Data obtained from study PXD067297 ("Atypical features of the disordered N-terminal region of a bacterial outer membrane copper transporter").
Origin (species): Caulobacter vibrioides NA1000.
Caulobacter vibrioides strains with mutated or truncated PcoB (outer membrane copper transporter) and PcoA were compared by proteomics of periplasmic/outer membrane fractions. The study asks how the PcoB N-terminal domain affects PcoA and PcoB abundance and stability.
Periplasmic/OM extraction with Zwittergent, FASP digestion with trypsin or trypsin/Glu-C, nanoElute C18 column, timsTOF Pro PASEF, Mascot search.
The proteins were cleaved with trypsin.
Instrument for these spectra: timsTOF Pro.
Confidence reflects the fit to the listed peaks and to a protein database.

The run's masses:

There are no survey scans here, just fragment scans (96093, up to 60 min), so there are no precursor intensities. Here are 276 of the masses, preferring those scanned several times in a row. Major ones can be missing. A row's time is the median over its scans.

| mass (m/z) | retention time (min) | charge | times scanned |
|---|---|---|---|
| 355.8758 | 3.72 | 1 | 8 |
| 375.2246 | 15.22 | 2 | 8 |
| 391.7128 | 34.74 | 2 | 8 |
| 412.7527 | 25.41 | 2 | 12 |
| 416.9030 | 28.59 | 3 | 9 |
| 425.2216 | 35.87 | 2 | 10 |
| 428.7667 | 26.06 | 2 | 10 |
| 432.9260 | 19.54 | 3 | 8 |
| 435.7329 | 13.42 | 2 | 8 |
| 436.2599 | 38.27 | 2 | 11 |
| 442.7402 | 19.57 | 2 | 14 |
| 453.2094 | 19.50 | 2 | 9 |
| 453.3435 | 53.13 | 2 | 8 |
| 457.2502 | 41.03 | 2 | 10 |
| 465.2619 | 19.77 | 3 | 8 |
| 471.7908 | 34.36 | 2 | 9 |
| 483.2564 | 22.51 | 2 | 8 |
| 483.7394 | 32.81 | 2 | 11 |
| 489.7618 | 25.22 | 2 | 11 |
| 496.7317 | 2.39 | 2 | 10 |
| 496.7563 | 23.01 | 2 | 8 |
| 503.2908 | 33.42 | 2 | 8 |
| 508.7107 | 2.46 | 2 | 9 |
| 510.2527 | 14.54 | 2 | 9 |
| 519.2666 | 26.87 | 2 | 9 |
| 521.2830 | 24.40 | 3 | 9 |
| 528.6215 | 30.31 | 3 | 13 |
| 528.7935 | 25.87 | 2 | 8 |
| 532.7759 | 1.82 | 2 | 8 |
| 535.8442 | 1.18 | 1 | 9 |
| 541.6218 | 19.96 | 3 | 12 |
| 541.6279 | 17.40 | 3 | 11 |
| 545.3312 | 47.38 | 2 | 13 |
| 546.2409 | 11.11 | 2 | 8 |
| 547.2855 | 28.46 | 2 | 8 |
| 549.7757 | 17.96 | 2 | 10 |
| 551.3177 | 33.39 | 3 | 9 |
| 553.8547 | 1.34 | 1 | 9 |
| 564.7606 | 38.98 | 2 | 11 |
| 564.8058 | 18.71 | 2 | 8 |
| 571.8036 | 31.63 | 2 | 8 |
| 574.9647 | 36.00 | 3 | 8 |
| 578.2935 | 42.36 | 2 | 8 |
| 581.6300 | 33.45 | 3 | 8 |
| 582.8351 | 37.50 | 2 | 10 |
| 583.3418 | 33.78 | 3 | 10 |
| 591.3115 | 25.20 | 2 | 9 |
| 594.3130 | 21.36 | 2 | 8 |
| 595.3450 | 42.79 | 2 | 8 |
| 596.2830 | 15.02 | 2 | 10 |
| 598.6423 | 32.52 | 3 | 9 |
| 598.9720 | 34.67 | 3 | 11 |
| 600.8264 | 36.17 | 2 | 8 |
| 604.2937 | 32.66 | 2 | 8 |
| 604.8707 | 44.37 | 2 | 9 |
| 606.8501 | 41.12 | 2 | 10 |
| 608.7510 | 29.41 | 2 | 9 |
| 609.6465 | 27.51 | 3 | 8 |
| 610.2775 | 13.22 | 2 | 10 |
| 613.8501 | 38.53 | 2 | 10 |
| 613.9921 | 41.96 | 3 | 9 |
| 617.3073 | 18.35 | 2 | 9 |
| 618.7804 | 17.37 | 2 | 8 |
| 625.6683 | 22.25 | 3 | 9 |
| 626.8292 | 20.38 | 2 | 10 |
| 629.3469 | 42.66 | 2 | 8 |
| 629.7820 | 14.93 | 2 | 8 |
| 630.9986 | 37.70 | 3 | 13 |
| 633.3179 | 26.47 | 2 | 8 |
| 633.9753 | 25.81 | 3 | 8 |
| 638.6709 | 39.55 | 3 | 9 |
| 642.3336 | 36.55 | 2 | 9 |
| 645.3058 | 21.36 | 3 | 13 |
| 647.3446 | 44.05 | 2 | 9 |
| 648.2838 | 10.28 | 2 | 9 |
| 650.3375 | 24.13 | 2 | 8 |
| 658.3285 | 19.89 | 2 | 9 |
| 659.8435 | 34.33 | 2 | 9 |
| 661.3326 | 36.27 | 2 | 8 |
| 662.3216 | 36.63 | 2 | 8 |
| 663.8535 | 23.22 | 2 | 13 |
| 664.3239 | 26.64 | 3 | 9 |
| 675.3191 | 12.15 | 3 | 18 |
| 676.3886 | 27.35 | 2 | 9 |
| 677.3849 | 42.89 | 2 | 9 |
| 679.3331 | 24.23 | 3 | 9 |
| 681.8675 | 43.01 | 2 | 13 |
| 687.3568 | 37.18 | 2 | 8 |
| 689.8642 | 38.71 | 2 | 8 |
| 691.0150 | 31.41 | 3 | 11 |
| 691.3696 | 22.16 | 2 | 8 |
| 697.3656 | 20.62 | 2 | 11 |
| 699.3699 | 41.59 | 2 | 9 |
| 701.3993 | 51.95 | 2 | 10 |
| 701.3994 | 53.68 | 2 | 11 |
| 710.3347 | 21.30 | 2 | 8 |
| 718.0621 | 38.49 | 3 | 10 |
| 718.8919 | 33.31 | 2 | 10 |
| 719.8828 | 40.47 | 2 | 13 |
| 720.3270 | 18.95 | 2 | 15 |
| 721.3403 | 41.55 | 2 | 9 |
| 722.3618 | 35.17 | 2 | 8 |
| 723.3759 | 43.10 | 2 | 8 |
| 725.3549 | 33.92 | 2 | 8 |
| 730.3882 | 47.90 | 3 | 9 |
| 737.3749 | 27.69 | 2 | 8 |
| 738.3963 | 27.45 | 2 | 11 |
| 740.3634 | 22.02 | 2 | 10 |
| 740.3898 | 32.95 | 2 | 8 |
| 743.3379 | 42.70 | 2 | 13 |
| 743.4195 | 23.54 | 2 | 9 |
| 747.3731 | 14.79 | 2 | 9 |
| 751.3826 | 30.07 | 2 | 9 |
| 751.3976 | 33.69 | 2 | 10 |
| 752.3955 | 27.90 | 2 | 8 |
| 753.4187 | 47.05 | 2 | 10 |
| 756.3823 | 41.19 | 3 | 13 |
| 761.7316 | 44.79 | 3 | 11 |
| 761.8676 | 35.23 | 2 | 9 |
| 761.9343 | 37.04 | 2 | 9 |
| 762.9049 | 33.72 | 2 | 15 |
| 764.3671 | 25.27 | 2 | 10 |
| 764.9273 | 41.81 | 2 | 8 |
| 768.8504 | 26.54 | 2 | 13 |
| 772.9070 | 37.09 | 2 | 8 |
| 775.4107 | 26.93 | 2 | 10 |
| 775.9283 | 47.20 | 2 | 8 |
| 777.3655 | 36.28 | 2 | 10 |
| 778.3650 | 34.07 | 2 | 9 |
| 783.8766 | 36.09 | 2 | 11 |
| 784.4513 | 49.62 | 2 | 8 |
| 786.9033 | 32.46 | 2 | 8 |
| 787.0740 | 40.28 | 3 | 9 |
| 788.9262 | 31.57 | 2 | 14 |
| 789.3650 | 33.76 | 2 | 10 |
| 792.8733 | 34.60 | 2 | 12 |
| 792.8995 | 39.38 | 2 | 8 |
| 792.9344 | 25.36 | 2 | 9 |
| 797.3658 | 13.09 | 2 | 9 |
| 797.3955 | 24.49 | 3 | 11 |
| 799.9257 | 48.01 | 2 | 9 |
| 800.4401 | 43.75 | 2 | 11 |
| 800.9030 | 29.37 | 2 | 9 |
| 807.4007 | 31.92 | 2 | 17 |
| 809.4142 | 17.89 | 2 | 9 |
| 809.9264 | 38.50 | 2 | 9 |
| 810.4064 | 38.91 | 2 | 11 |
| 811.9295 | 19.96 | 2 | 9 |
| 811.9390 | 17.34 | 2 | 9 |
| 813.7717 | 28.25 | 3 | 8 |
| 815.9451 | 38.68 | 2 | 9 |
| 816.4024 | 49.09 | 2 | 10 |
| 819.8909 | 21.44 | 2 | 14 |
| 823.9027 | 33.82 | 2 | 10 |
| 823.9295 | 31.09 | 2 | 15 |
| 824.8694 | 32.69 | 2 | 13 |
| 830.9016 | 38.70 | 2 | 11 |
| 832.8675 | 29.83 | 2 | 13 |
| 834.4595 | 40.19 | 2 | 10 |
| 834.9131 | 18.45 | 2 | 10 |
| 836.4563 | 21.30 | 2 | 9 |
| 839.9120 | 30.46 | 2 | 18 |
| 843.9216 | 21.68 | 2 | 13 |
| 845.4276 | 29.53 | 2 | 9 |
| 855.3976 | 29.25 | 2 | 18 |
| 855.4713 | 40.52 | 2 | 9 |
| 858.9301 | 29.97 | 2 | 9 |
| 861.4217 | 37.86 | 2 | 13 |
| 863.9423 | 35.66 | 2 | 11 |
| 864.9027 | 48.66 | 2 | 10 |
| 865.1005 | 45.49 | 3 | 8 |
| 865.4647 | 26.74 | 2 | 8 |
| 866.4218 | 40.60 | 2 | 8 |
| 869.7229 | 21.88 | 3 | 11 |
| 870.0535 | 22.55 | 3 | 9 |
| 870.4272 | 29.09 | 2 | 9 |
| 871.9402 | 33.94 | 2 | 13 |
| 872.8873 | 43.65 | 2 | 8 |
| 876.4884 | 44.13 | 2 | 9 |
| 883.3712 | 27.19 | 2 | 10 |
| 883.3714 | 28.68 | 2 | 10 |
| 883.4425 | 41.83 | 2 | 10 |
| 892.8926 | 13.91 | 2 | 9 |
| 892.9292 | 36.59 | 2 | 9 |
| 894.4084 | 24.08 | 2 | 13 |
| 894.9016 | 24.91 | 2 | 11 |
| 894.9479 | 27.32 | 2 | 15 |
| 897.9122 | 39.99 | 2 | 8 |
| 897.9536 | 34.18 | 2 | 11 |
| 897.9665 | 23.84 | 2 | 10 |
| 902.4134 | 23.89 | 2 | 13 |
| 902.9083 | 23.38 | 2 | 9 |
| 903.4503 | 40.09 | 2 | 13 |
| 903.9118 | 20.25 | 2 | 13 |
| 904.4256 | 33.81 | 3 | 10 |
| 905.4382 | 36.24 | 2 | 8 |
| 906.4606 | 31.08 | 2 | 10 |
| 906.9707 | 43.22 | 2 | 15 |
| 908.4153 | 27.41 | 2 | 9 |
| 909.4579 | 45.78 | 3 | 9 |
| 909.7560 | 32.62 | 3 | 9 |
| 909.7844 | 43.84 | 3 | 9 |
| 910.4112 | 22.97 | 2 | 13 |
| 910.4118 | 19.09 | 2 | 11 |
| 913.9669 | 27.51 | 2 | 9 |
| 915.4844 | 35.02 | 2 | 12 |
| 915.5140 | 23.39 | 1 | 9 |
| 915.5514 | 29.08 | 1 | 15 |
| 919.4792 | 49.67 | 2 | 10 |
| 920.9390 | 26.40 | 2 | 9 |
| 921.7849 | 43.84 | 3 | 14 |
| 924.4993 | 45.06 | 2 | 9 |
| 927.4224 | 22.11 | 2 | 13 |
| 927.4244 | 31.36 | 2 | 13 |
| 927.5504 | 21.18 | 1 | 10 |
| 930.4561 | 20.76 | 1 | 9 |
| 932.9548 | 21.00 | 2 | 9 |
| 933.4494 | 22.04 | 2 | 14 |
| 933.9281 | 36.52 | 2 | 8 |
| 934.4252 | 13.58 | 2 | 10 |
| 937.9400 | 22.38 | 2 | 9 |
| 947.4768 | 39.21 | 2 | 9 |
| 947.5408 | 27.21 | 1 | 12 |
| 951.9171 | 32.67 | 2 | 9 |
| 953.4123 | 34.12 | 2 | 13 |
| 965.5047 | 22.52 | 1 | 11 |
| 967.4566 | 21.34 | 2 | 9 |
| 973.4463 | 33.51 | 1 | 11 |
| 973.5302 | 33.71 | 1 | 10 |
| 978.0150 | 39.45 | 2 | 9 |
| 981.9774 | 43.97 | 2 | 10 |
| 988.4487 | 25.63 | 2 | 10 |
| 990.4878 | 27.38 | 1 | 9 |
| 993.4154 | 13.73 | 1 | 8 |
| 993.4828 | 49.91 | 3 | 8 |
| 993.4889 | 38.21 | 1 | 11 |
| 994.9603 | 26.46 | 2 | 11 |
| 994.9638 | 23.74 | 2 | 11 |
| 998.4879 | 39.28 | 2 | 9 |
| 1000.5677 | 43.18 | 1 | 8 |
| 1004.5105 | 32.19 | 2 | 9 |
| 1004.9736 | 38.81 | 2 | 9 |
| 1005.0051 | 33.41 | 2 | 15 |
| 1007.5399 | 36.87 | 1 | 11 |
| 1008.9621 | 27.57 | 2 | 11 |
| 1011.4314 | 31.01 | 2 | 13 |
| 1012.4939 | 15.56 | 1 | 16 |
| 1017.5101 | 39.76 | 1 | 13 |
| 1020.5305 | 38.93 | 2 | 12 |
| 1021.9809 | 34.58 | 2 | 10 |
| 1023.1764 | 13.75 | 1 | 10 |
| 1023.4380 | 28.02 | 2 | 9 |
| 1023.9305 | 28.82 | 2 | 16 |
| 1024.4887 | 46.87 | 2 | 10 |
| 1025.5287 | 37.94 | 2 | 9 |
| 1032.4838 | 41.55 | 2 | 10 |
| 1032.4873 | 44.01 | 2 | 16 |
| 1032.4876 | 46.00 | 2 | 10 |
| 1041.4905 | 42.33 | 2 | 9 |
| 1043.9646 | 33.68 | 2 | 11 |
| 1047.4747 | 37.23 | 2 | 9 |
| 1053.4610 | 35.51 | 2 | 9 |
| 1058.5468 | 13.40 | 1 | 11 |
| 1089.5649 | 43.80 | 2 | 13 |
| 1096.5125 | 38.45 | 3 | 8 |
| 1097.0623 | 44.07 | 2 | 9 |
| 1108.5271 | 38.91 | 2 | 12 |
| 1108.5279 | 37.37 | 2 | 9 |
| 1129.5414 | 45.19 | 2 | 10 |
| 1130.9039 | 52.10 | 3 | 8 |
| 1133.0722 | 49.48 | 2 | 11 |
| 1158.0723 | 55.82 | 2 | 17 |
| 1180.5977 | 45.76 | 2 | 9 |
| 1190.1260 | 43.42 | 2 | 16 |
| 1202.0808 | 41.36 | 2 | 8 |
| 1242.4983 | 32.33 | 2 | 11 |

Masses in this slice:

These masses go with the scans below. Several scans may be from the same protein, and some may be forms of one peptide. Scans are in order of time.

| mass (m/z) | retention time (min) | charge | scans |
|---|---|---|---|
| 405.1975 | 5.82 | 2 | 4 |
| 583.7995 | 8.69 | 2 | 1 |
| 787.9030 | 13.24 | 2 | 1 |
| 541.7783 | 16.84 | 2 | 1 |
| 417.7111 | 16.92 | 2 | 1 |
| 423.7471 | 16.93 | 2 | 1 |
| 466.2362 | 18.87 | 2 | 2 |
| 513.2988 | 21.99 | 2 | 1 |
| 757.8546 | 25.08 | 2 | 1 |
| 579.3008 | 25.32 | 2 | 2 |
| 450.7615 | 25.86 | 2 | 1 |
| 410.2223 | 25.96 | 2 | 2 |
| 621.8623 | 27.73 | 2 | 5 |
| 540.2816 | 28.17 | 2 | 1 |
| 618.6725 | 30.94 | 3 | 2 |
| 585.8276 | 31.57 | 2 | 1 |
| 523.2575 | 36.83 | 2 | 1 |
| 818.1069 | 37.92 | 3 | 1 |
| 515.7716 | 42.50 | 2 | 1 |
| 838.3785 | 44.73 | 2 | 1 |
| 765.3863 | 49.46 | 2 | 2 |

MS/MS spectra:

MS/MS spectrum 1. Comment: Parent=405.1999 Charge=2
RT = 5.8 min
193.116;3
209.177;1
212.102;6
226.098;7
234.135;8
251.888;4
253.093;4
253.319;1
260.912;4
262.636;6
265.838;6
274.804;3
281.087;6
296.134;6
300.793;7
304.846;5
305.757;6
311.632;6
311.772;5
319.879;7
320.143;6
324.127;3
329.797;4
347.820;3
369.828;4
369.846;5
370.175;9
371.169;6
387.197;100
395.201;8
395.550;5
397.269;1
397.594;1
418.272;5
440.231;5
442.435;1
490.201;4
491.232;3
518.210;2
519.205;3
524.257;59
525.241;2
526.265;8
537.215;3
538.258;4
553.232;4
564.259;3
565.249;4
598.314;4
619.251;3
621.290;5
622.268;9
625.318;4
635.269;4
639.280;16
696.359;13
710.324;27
Explained peaks: 387.197 (y3); 524.257 (y4); 710.324 (y6); 639.280 (y5); 370.175 (y3-NH3); 622.268 (y5-NH3); 212.102 (b4²⁺); 311.632 (y5-NH3²⁺); 320.143 (y5²⁺); 262.636 (y4²⁺); 253.093 (int(DH)); 635.269 (b6); 324.127 (int(ADH))
Shortlist:
1. VADHPDR	98%
Protein: D,D-heptose 1,7-bisphosphate phosphatase (CCNA_03731, A0A0H3CCB7)

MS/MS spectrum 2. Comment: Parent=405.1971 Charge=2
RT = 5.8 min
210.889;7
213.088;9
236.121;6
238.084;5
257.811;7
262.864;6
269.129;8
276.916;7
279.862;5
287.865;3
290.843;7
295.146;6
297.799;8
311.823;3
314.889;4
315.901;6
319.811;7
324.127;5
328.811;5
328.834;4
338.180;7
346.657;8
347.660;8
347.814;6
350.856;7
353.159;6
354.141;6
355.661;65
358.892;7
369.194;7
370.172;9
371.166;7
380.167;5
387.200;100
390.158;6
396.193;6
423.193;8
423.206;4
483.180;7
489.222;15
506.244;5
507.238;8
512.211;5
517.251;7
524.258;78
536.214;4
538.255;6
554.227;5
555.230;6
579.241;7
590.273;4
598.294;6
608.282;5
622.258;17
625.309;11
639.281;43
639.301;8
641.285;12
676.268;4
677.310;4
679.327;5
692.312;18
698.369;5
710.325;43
The same precursor as scan 1 and at about the same time. Recurring here: that scan's y3, y4, y5 and y6.
Explained peaks: 387.200 (y3); 524.258 (y4); 355.661 (y6²⁺); 710.325 (y6); 639.281 (y5); 692.312 (y6-H2O); 622.258 (y5-NH3); 370.172 (y3-NH3); 213.088 (int(PD)); 346.657 (y6-H2O²⁺); 423.193 (b4); 507.238 (y4-NH3); 369.194 (y3-H2O); 396.193 (p-H2O²⁺); 324.127 (int(ADH)); 506.244 (y4-H2O)
Shortlist:
1. VADHPDR	98%
Protein: D,D-heptose 1,7-bisphosphate phosphatase (CCNA_03731, A0A0H3CCB7)

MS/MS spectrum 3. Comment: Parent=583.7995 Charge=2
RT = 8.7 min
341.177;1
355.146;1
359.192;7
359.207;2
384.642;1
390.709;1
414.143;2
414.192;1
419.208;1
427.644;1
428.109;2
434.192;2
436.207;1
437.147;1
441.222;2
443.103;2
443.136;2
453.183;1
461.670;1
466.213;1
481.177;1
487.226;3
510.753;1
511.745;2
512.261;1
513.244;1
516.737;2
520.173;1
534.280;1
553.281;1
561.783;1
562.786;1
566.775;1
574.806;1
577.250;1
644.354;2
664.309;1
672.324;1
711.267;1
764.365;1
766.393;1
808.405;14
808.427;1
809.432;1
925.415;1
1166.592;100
Explained peaks: 1166.592 (p); 808.405 (b7); 359.192 (y3); 487.226 (b4); 341.177 (y3-H2O); 510.753 (b9²⁺)
Shortlist:
1. TRNDLAHPDK	90%
Protein: GCN5-related N-acetyltransferase (CCNA_02154, A0A0H3C8C5)

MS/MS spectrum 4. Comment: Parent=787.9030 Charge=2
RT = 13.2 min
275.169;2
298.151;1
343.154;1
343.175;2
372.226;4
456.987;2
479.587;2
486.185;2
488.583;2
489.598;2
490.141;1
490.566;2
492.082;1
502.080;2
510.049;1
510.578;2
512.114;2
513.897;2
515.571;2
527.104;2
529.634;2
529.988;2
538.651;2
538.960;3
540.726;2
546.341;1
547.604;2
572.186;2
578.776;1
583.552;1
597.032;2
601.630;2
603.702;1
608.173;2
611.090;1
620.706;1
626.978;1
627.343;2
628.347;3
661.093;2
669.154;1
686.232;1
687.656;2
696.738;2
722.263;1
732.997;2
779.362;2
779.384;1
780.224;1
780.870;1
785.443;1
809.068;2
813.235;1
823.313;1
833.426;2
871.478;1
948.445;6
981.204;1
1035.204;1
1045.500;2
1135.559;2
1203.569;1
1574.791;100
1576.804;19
Explained peaks: 1574.791 (p); 948.445 (b9); 372.226 (y3); 627.343 (y6); 275.169 (y2); 833.426 (b8); 343.175 (b3); 1045.500 (b10); 1203.569 (b12); 779.384 (p-NH3²⁺)
Shortlist:
1. RGEAPPQPDPSAPQK	90%
Protein: 3-methylmercaptopropionyl-CoA ligase (CCNA_01382, A0A0H3C6D9)

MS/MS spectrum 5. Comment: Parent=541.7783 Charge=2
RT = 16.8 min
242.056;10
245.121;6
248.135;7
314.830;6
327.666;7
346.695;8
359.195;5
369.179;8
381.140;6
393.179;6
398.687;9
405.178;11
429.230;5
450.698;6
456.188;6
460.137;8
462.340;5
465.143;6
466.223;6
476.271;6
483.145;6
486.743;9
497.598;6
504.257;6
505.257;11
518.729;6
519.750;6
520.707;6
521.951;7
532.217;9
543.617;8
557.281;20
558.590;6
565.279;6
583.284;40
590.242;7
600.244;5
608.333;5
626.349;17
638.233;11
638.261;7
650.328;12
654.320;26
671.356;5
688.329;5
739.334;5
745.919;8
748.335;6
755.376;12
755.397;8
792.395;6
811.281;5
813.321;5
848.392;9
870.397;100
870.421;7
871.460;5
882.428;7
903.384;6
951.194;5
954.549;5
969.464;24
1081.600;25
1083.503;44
Explained peaks: 870.397 (y8); 583.284 (y5); 654.320 (y6); 969.464 (y9); 755.376 (y7); 369.179 (y7-H2O²⁺); 327.666 (y6²⁺); 393.179 (int(ASAY)); 565.279 (y5-H2O); 245.121 (y2-NH3); 429.230 (b4)
Shortlist:
1. IVDTASAYSR	99%
Protein: TonB-dependent receptor (CCNA_01869, A0A0H3C7M0)

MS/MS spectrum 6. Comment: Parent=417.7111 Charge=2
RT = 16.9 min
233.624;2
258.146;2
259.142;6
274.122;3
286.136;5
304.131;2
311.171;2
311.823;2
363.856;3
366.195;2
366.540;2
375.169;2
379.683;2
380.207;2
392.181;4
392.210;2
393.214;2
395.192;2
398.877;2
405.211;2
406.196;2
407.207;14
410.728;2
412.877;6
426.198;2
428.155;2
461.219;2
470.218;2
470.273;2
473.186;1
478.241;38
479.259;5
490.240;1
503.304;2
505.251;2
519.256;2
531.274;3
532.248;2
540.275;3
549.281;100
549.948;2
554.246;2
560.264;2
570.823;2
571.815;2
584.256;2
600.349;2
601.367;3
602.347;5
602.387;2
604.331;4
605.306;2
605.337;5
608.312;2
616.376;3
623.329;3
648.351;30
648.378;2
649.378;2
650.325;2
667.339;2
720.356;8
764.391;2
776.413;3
Explained peaks: 549.281 (y5); 478.241 (y4); 648.351 (y6); 407.207 (y3); 259.142 (y2-NH3); 286.136 (b3); 531.274 (y5-H2O); 274.122 (int(AAM)); 375.169 (int(AAMT)); 461.219 (y4-NH3); 258.146 (a3); 532.248 (y5-NH3); 304.131 (int(AMT))
Shortlist:
1. DAVAAMTR	98%
Protein: D,D-heptose 1,7-bisphosphate phosphatase (CCNA_03731, A0A0H3CCB7)

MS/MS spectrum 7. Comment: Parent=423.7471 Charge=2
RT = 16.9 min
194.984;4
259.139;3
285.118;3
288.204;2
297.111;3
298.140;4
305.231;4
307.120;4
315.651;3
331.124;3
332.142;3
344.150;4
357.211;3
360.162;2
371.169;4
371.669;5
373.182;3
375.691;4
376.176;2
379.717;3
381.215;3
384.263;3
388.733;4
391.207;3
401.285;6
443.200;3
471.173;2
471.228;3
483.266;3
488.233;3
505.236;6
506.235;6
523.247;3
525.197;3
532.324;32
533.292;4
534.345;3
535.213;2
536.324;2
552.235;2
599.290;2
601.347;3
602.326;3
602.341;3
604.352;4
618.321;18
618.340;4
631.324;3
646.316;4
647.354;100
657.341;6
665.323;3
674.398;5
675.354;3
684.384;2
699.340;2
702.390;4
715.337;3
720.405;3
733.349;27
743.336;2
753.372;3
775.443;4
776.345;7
Explained peaks: 647.354 (y5); 532.324 (y4); 401.285 (y3); 298.140 (b3-NH3); 775.443 (y6); 384.263 (y3-NH3); 379.717 (y6-NH3²⁺); 288.204 (y2)
Shortlist:
1. AKDMLIR	99%
Protein: 3-methylmercaptopropionyl-CoA ligase (CCNA_01382, A0A0H3C6D9)

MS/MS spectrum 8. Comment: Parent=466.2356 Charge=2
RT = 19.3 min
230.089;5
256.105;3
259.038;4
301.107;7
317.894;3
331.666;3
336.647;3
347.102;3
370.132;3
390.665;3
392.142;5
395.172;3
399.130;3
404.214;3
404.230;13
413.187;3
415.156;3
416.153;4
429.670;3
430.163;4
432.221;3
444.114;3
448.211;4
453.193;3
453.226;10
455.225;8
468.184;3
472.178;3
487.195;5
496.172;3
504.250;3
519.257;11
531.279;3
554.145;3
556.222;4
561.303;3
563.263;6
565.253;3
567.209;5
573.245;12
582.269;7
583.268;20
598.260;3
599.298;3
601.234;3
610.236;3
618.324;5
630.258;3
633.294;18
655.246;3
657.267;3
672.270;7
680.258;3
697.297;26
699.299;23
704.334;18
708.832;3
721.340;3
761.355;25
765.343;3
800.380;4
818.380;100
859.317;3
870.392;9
Explained peaks: 818.380 (y8); 697.297 (b7-NH3); 761.355 (y7); 704.334 (y6); 633.294 (y5); 404.230 (y3); 519.257 (y4); 487.195 (int(ANDW)); 800.380 (y8-H2O); 416.153 (int(NDW))
Shortlist:
1. IGGANDWAK	99%
Protein: 3-methylmercaptopropionyl-CoA ligase (CCNA_01382, A0A0H3C6D9)

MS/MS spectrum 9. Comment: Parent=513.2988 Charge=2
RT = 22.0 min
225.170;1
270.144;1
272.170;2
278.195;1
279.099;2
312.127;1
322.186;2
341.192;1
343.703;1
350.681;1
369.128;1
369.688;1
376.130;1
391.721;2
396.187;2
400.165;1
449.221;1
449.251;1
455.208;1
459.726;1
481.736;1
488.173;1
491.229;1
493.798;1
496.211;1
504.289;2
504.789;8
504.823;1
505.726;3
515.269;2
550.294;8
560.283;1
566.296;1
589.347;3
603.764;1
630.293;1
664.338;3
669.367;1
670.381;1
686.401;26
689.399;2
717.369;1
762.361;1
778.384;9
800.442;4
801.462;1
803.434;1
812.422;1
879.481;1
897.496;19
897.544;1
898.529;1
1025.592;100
Explained peaks: 1025.592 (p); 686.401 (y6); 897.496 (y8); 504.789 (p-NH3²⁺); 800.442 (y7); 589.347 (y5); 322.186 (b3-H2O); 504.289 (p-H2O²⁺); 400.165 (int(NPGM)); 449.251 (y8²⁺); 343.703 (y6²⁺); 669.367 (y6-NH3)
Shortlist:
1. KPNPGMILR	99%
Protein: D,D-heptose 1,7-bisphosphate phosphatase (CCNA_03731, A0A0H3CCB7)

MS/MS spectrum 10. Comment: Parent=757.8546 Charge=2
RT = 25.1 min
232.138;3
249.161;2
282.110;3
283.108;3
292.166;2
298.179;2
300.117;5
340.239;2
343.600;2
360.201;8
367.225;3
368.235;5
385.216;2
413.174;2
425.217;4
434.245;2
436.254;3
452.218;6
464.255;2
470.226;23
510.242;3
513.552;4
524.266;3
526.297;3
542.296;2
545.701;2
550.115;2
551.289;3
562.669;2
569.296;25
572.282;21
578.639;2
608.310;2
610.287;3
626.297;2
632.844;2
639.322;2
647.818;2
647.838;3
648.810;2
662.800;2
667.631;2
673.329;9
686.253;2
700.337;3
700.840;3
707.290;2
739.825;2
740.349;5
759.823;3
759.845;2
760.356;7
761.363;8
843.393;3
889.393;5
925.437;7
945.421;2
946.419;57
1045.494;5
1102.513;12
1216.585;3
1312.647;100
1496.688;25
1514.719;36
Explained peaks: 1312.647 (y14); 946.419 (y10); 569.296 (b6); 470.226 (b5); 572.282 (y6); 1102.513 (y12); 673.329 (y7); 360.201 (y4); 760.356 (y8); 925.437 (b10-H2O); 452.218 (b5-H2O); 300.117 (b3); 889.393 (y9); 1045.494 (y11); 282.110 (b3-H2O); 700.840 (y15²⁺ 13C); 700.337 (y15²⁺); 551.289 (b6-H2O); 232.138 (y2); 608.310 (y13²⁺); 298.179 (int(SPL)); 647.818 (y14-H2O²⁺)
Shortlist:
1. DSPLGVGESTPDGAGR	99%
Protein: General stress protein 17O (CCNA_00990, A0A0H3C729)

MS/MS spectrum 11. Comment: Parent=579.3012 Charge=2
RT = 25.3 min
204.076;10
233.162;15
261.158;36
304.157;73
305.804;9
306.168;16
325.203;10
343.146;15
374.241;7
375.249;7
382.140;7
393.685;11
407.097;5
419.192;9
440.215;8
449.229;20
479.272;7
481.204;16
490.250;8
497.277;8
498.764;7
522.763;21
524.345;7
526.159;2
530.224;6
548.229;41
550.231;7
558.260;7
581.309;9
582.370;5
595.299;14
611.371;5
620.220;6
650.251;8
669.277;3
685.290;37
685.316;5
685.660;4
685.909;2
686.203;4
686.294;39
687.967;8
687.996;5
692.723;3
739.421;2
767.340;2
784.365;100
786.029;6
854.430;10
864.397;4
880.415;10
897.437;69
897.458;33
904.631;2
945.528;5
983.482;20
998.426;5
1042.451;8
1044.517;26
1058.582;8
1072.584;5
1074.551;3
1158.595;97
Explained peaks: 784.365 (y6); 304.157 (y2); 897.437 (y7); 548.229 (y4); 685.290 (y5); 261.158 (b2); 1044.517 (y8); 522.763 (y8²⁺); 449.229 (y7²⁺); 983.482 (b8); 481.204 (int(VHED)); 233.162 (a2); 343.146 (y5²⁺); 880.415 (y7-NH3); 854.430 (b7); 419.192 (y3); 440.215 (y7-H2O²⁺); 374.241 (b3); 530.224 (y4-H2O); 767.340 (y6-NH3); 739.421 (b6)
Shortlist:
1. IFLVHEDER	99%
Protein: 3-methylmercaptopropionyl-CoA ligase (CCNA_01382, A0A0H3C6D9)

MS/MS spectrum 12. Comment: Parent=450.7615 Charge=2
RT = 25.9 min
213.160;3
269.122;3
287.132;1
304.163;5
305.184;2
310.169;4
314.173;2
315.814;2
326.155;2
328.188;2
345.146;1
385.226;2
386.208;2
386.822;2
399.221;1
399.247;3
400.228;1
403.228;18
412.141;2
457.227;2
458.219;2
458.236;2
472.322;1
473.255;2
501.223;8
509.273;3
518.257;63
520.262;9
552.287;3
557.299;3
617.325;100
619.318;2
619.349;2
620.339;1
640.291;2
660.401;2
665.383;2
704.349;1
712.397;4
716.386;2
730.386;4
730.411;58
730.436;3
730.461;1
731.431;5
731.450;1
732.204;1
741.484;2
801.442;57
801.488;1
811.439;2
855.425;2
Explained peaks: 617.325 (y5); 518.257 (y4); 730.411 (y6); 801.442 (y7); 403.228 (y3); 501.223 (y4-NH3); 304.163 (y2); 712.397 (y6-H2O); 213.160 (int(IV)); 314.173 (int(VDV)); 386.208 (y3-NH3); 328.188 (int(IVD)); 385.226 (y3-H2O); 399.221 (int(AIVD)); 287.132 (y2-NH3)
Shortlist:
1. VAIVDVER	99%
Protein: 3-methylmercaptopropionyl-CoA ligase (CCNA_01382, A0A0H3C6D9)

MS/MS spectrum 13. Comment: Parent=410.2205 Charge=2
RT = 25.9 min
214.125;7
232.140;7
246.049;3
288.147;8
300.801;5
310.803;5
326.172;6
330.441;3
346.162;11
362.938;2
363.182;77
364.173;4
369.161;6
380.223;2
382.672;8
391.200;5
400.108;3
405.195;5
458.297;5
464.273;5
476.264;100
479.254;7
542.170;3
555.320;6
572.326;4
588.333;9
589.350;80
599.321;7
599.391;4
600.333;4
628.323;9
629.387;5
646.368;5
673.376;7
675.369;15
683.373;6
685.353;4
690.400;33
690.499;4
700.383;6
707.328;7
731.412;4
Explained peaks: 476.264 (y4); 589.350 (y5); 363.182 (y3); 690.400 (y6); 673.376 (y6-NH3); 232.140 (y2); 326.172 (b3-H2O); 572.326 (y5-NH3)
Shortlist:
1. ETLLMGR	90%
Protein: 3-methylmercaptopropionyl-CoA ligase (CCNA_01382, A0A0H3C6D9)

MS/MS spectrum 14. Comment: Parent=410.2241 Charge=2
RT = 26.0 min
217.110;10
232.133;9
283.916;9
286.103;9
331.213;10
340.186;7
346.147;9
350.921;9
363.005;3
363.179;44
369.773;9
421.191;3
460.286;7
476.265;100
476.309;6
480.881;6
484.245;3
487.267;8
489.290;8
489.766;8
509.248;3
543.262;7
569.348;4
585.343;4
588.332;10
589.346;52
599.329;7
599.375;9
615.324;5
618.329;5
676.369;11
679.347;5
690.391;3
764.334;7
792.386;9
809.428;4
The same precursor as scan 13 and at about the same time. The peaks in common include scan 13's y3, y4, y5 and y6.
Explained peaks: 476.265 (y4); 589.346 (y5); 363.179 (y3); 690.391 (y6)
Shortlist:
1. ETLLMGR	98%
Protein: 3-methylmercaptopropionyl-CoA ligase (CCNA_01382, A0A0H3C6D9)

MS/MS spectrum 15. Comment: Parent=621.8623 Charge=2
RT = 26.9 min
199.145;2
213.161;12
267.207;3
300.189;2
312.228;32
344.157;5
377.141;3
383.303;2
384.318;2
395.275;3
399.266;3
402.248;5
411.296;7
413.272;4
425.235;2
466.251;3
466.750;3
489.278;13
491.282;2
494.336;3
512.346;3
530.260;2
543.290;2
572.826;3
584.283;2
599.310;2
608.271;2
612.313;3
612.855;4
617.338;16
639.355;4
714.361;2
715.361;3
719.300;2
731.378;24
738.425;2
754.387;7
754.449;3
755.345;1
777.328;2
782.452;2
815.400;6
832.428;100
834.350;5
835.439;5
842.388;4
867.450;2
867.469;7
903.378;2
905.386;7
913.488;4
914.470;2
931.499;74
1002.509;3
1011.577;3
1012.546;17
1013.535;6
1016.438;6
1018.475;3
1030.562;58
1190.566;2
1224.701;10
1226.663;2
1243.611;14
Explained peaks: 832.428 (y8); 931.499 (y9); 1030.562 (y10); 312.228 (b3); 731.378 (y7); 1012.546 (y10-H2O); 617.338 (y6); 489.278 (y5); 213.161 (b2); 411.296 (b4); 1013.535 (y10-NH3); 815.400 (y8-NH3); 402.248 (y4); 344.157 (int(TNQ)); 913.488 (y9-H2O); 612.855 (p-H2O²⁺); 494.336 (b5-H2O); 1011.577 (b10); 466.750 (y9²⁺ 13C); 466.251 (y9²⁺); 754.449 (b7); 512.346 (b5); 914.470 (y9-NH3); 300.189 (int(VVT)); 714.361 (y7-NH3); 199.145 (int(VV)); 383.303 (a4)
Shortlist:
1. VLVVTNQSGIGR	99%
Protein: D,D-heptose 1,7-bisphosphate phosphatase (CCNA_03731, A0A0H3CCB7)
Another precursor seems to contribute: LLIAGGGDNC(+57.02)VR, 2+, precursor 622.82. Ions: 777.328 (y7); 834.350 (y8); 905.386 (y9); 1018.475 (y10)

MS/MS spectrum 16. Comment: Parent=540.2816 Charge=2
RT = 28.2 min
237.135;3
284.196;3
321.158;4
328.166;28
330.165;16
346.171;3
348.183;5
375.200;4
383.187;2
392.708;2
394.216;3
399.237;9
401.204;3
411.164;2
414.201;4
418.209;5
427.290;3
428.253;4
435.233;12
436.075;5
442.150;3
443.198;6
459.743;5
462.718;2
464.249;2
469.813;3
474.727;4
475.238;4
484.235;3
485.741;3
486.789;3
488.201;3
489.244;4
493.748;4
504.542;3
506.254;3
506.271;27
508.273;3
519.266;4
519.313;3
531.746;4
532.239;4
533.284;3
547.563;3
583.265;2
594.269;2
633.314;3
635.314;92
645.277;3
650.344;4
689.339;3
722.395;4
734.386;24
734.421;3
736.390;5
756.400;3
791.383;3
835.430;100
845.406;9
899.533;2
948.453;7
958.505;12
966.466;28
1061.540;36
Explained peaks: 835.430 (y7); 635.314 (y5); 328.166 (b3-H2O); 966.466 (y8); 506.271 (y4); 734.386 (y6); 330.165 (int(TVE)); 435.233 (y3); 948.453 (y8-H2O); 418.209 (y3-NH3); 489.244 (y4-NH3); 321.158 (y2-NH3); 401.204 (int(TVEA))
Shortlist:
1. IMTVEAPYR	99%
Protein: 3-methylmercaptopropionyl-CoA ligase (CCNA_01382, A0A0H3C6D9)

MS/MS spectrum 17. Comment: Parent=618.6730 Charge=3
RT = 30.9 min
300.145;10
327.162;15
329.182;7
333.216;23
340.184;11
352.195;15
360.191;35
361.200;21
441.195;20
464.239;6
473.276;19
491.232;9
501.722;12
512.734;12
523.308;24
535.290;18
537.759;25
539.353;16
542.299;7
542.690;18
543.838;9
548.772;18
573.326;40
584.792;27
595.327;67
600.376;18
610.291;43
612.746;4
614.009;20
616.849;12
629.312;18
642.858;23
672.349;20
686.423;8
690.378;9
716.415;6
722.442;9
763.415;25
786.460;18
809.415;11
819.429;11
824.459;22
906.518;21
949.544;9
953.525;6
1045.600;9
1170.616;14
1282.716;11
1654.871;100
Explained peaks: 1654.871 (y14); 573.326 (y5); 360.191 (int(PYV)); 584.792 (b10²⁺); 763.415 (y13²⁺); 523.308 (y9²⁺); 672.349 (b6); 441.195 (b4-NH3); 473.276 (int(PYVI)); 352.195 (int(ITH)); 340.184 (int(PLE)); 809.415 (b7); 819.429 (y14-NH3²⁺); 690.378 (y12-NH3²⁺); 1045.600 (y9); 329.182 (b3)
Shortlist:
1. AKEEITHPYVIPLESK	90%
Protein: 3-methylmercaptopropionyl-CoA ligase (CCNA_01382, A0A0H3C6D9)

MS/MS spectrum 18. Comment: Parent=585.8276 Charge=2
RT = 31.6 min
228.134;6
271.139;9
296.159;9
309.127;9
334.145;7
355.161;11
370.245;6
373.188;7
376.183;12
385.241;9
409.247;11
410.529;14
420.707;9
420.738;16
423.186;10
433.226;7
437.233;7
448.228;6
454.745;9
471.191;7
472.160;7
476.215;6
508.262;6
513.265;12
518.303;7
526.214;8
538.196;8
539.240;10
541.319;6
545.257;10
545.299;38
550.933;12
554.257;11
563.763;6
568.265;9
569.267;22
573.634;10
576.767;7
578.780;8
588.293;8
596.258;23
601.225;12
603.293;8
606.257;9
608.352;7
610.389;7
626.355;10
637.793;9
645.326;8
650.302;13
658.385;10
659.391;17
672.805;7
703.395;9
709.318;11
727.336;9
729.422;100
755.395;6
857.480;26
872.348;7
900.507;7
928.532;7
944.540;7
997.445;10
Explained peaks: 729.422 (y6); 545.299 (y4); 857.480 (y7); 513.265 (b5); 658.385 (y5); 626.355 (b6); 296.159 (b3-H2O); 271.139 (int(AQA))
Shortlist:
1. ELAQALIQER	99%
Protein: DNA-binding transcriptional regulator, AcrR family (CCNA_01407, A0A0H3C7A2)

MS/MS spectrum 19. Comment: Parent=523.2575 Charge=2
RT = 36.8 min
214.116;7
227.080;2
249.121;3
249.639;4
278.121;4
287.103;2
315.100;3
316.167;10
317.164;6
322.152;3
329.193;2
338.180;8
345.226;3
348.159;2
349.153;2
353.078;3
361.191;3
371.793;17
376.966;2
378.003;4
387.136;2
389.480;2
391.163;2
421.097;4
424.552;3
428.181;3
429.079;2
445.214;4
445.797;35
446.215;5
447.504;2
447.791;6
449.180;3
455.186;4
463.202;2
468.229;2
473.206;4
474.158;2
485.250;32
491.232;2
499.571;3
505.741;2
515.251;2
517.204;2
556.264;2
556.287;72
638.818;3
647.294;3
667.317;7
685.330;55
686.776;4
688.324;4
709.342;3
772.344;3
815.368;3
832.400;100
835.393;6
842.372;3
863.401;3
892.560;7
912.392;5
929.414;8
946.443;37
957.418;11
Explained peaks: 832.400 (y6); 556.287 (y4); 685.330 (y5); 946.443 (y7); 485.250 (y3); 338.180 (y2); 929.414 (y7-NH3); 667.317 (y5-H2O); 214.116 (b2); 473.206 (b4-NH3); 815.368 (y6-NH3); 361.191 (b3); 468.229 (y3-NH3); 391.163 (int(NFE))
Shortlist:
1. VNFEAFYR	99%
Protein: 3-methylmercaptopropionyl-CoA ligase (CCNA_01382, A0A0H3C6D9)

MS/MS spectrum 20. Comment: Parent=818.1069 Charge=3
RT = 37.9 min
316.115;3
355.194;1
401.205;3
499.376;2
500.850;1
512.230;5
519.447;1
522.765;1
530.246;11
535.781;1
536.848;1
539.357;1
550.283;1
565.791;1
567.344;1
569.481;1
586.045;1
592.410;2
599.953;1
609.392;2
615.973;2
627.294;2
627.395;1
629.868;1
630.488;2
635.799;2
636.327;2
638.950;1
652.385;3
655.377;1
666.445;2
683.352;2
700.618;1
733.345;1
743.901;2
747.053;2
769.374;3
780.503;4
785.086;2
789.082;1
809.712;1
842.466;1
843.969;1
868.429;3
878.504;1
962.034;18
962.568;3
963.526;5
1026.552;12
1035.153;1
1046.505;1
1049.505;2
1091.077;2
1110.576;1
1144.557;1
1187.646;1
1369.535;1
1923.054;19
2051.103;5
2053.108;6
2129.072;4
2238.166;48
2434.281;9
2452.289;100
Explained peaks: 2452.289 (p); 2238.166 (y22); 1923.054 (y19); 962.034 (y19²⁺); 1026.552 (y20²⁺); 530.246 (b5); 512.230 (b5-H2O); 769.374 (b8); 868.429 (b9); 401.205 (b4); 316.115 (int(GEE)); 1091.077 (y21²⁺); 627.294 (b6); 636.327 (y12²⁺); 655.377 (b13²⁺); 842.466 (y16²⁺); 1046.505 (y10); 1110.576 (y22-H2O²⁺)
Shortlist:
1. TLGEEPAAVVTLKPGAEATEAELR	90%
Protein: 3-methylmercaptopropionyl-CoA ligase (CCNA_01382, A0A0H3C6D9)

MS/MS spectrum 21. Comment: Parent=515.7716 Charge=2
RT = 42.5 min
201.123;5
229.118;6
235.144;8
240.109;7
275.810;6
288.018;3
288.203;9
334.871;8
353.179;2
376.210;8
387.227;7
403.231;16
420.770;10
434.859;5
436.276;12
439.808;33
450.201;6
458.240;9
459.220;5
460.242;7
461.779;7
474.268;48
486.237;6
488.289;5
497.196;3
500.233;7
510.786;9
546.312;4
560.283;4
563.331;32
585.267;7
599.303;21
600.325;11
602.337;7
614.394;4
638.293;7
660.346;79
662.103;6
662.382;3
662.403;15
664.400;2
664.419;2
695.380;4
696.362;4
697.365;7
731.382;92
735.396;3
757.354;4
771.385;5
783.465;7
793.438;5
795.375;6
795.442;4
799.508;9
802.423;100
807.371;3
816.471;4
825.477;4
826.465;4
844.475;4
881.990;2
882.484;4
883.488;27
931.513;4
Explained peaks: 802.423 (y7); 731.382 (y6); 660.346 (y5); 474.268 (y4); 403.231 (y3); 288.203 (y2); 229.118 (b2); 486.237 (int(WADL)); 201.123 (a2); 353.179 (b4-H2O)
Shortlist:
1. DLAAWADLR	99%
Protein: Aminoglycoside N(6')-acetyltransferase type 1 (CCNA_03676, A0A0H3CDQ7)

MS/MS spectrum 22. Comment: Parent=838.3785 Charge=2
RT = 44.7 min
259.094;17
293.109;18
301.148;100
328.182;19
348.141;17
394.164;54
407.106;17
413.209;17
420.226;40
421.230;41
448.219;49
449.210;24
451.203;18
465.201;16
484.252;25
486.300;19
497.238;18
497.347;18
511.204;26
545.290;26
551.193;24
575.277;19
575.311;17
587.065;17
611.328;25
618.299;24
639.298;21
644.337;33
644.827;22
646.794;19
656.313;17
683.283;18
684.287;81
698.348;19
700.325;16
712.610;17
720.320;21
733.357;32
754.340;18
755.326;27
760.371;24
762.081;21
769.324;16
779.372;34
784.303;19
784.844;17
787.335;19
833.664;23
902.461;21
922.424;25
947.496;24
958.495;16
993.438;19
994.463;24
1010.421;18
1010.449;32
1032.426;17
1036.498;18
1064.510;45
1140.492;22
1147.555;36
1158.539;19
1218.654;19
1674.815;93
Explained peaks: 301.148 (b3); 394.164 (int(TYE)); 448.219 (b4); 1064.510 (b10); 420.226 (a4); 1147.555 (b11-H2O); 644.337 (b6); 511.204 (y4); 922.424 (b8); 683.283 (y6); 754.340 (y7); 1032.426 (y9); 348.141 (y3); 465.201 (int(ATYE))
Shortlist:
1. SVNFPVDYAATYEEA	99%
Protein: General stress protein 17O (CCNA_00990, A0A0H3C729)

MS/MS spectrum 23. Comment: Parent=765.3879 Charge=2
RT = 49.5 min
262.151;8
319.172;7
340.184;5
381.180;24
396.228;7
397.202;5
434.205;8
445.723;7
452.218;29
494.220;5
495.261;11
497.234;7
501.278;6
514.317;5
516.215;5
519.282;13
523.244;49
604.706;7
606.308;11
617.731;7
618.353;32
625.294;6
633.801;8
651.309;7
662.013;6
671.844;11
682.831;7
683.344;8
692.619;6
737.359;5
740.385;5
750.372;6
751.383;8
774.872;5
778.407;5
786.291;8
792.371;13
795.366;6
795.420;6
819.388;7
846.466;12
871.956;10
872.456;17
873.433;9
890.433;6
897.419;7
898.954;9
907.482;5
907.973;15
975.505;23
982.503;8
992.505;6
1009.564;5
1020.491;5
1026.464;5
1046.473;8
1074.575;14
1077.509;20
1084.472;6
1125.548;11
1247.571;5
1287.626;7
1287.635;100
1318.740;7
Explained peaks: 1287.635 (y11); 1077.509 (y9); 792.371 (y6); 606.308 (y4); 873.433 (y7-H2O); 795.420 (b8); 1020.491 (y8); 340.184 (b3)
Shortlist:
1. ELPIGEVGELWC(+57.02)K	99%
Protein: 3-methylmercaptopropionyl-CoA ligase (CCNA_01382, A0A0H3C6D9)

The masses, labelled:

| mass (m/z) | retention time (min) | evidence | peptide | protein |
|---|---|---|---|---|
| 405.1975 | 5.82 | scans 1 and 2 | VADHPDR | D,D-heptose 1,7-bisphosphate phosphatase (A0A0H3CCB7) |
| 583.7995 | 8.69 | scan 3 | TRNDLAHPDK | GCN5-related N-acetyltransferase (A0A0H3C8C5) |
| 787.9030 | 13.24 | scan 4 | RGEAPPQPDPSAPQK | 3-methylmercaptopropionyl-CoA ligase (A0A0H3C6D9) |
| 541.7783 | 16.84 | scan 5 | IVDTASAYSR | TonB-dependent receptor (A0A0H3C7M0) |
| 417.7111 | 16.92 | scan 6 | DAVAAMTR | D,D-heptose 1,7-bisphosphate phosphatase (A0A0H3CCB7) |
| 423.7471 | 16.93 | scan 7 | AKDMLIR | 3-methylmercaptopropionyl-CoA ligase (A0A0H3C6D9) |
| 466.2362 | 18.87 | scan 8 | IGGANDWAK | 3-methylmercaptopropionyl-CoA ligase (A0A0H3C6D9) |
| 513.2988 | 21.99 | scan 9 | KPNPGMILR | D,D-heptose 1,7-bisphosphate phosphatase (A0A0H3CCB7) |
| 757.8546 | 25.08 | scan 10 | DSPLGVGESTPDGAGR | General stress protein 17O (A0A0H3C729) |
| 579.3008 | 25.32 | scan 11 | IFLVHEDER | 3-methylmercaptopropionyl-CoA ligase (A0A0H3C6D9) |
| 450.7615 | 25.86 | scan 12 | VAIVDVER | 3-methylmercaptopropionyl-CoA ligase (A0A0H3C6D9) |
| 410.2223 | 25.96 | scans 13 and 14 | ETLLMGR | 3-methylmercaptopropionyl-CoA ligase (A0A0H3C6D9) |
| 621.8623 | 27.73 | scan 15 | VLVVTNQSGIGR | D,D-heptose 1,7-bisphosphate phosphatase (A0A0H3CCB7) |
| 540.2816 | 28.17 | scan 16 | IMTVEAPYR | 3-methylmercaptopropionyl-CoA ligase (A0A0H3C6D9) |
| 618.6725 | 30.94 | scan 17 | AKEEITHPYVIPLESK | 3-methylmercaptopropionyl-CoA ligase (A0A0H3C6D9) |
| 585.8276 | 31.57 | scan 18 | ELAQALIQER | DNA-binding transcriptional regulator, AcrR family (A0A0H3C7A2) |
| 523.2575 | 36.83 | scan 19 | VNFEAFYR | 3-methylmercaptopropionyl-CoA ligase (A0A0H3C6D9) |
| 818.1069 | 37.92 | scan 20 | TLGEEPAAVVTLKPGAEATEAELR | 3-methylmercaptopropionyl-CoA ligase (A0A0H3C6D9) |
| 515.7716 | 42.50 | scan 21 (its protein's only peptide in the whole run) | DLAAWADLR | Aminoglycoside N(6')-acetyltransferase type 1 (A0A0H3CDQ7) (rests on one peptide) |
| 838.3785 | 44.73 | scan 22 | SVNFPVDYAATYEEA | General stress protein 17O (A0A0H3C729) |
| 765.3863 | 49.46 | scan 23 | ELPIGEVGELWC(+57.02)K | 3-methylmercaptopropionyl-CoA ligase (A0A0H3C6D9) |

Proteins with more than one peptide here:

- Scans 1, 2, 6, 9 and 15: 4 peptides of D,D-heptose 1,7-bisphosphate phosphatase (CCNA_03731, A0A0H3CCB7). These scans cover residues 42-49, 54-65 and 110-125 of its 181 residues.
- Scans 4, 7, 8, 11, 12, 13, 14, 16, 17, 19, 20 and 23: 11 peptides of 3-methylmercaptopropionyl-CoA ligase (CCNA_01382, A0A0H3C6D9). These scans cover residues 54-60, 66-82, 149-156, 178-202, 259-273, 414-435, 479-485 and 517-540 of its 583 residues.
- Scans 10 and 22: 2 peptides of General stress protein 17O (CCNA_00990, A0A0H3C729). These scans cover residues 90-105 and 142-156 of its 156 residues.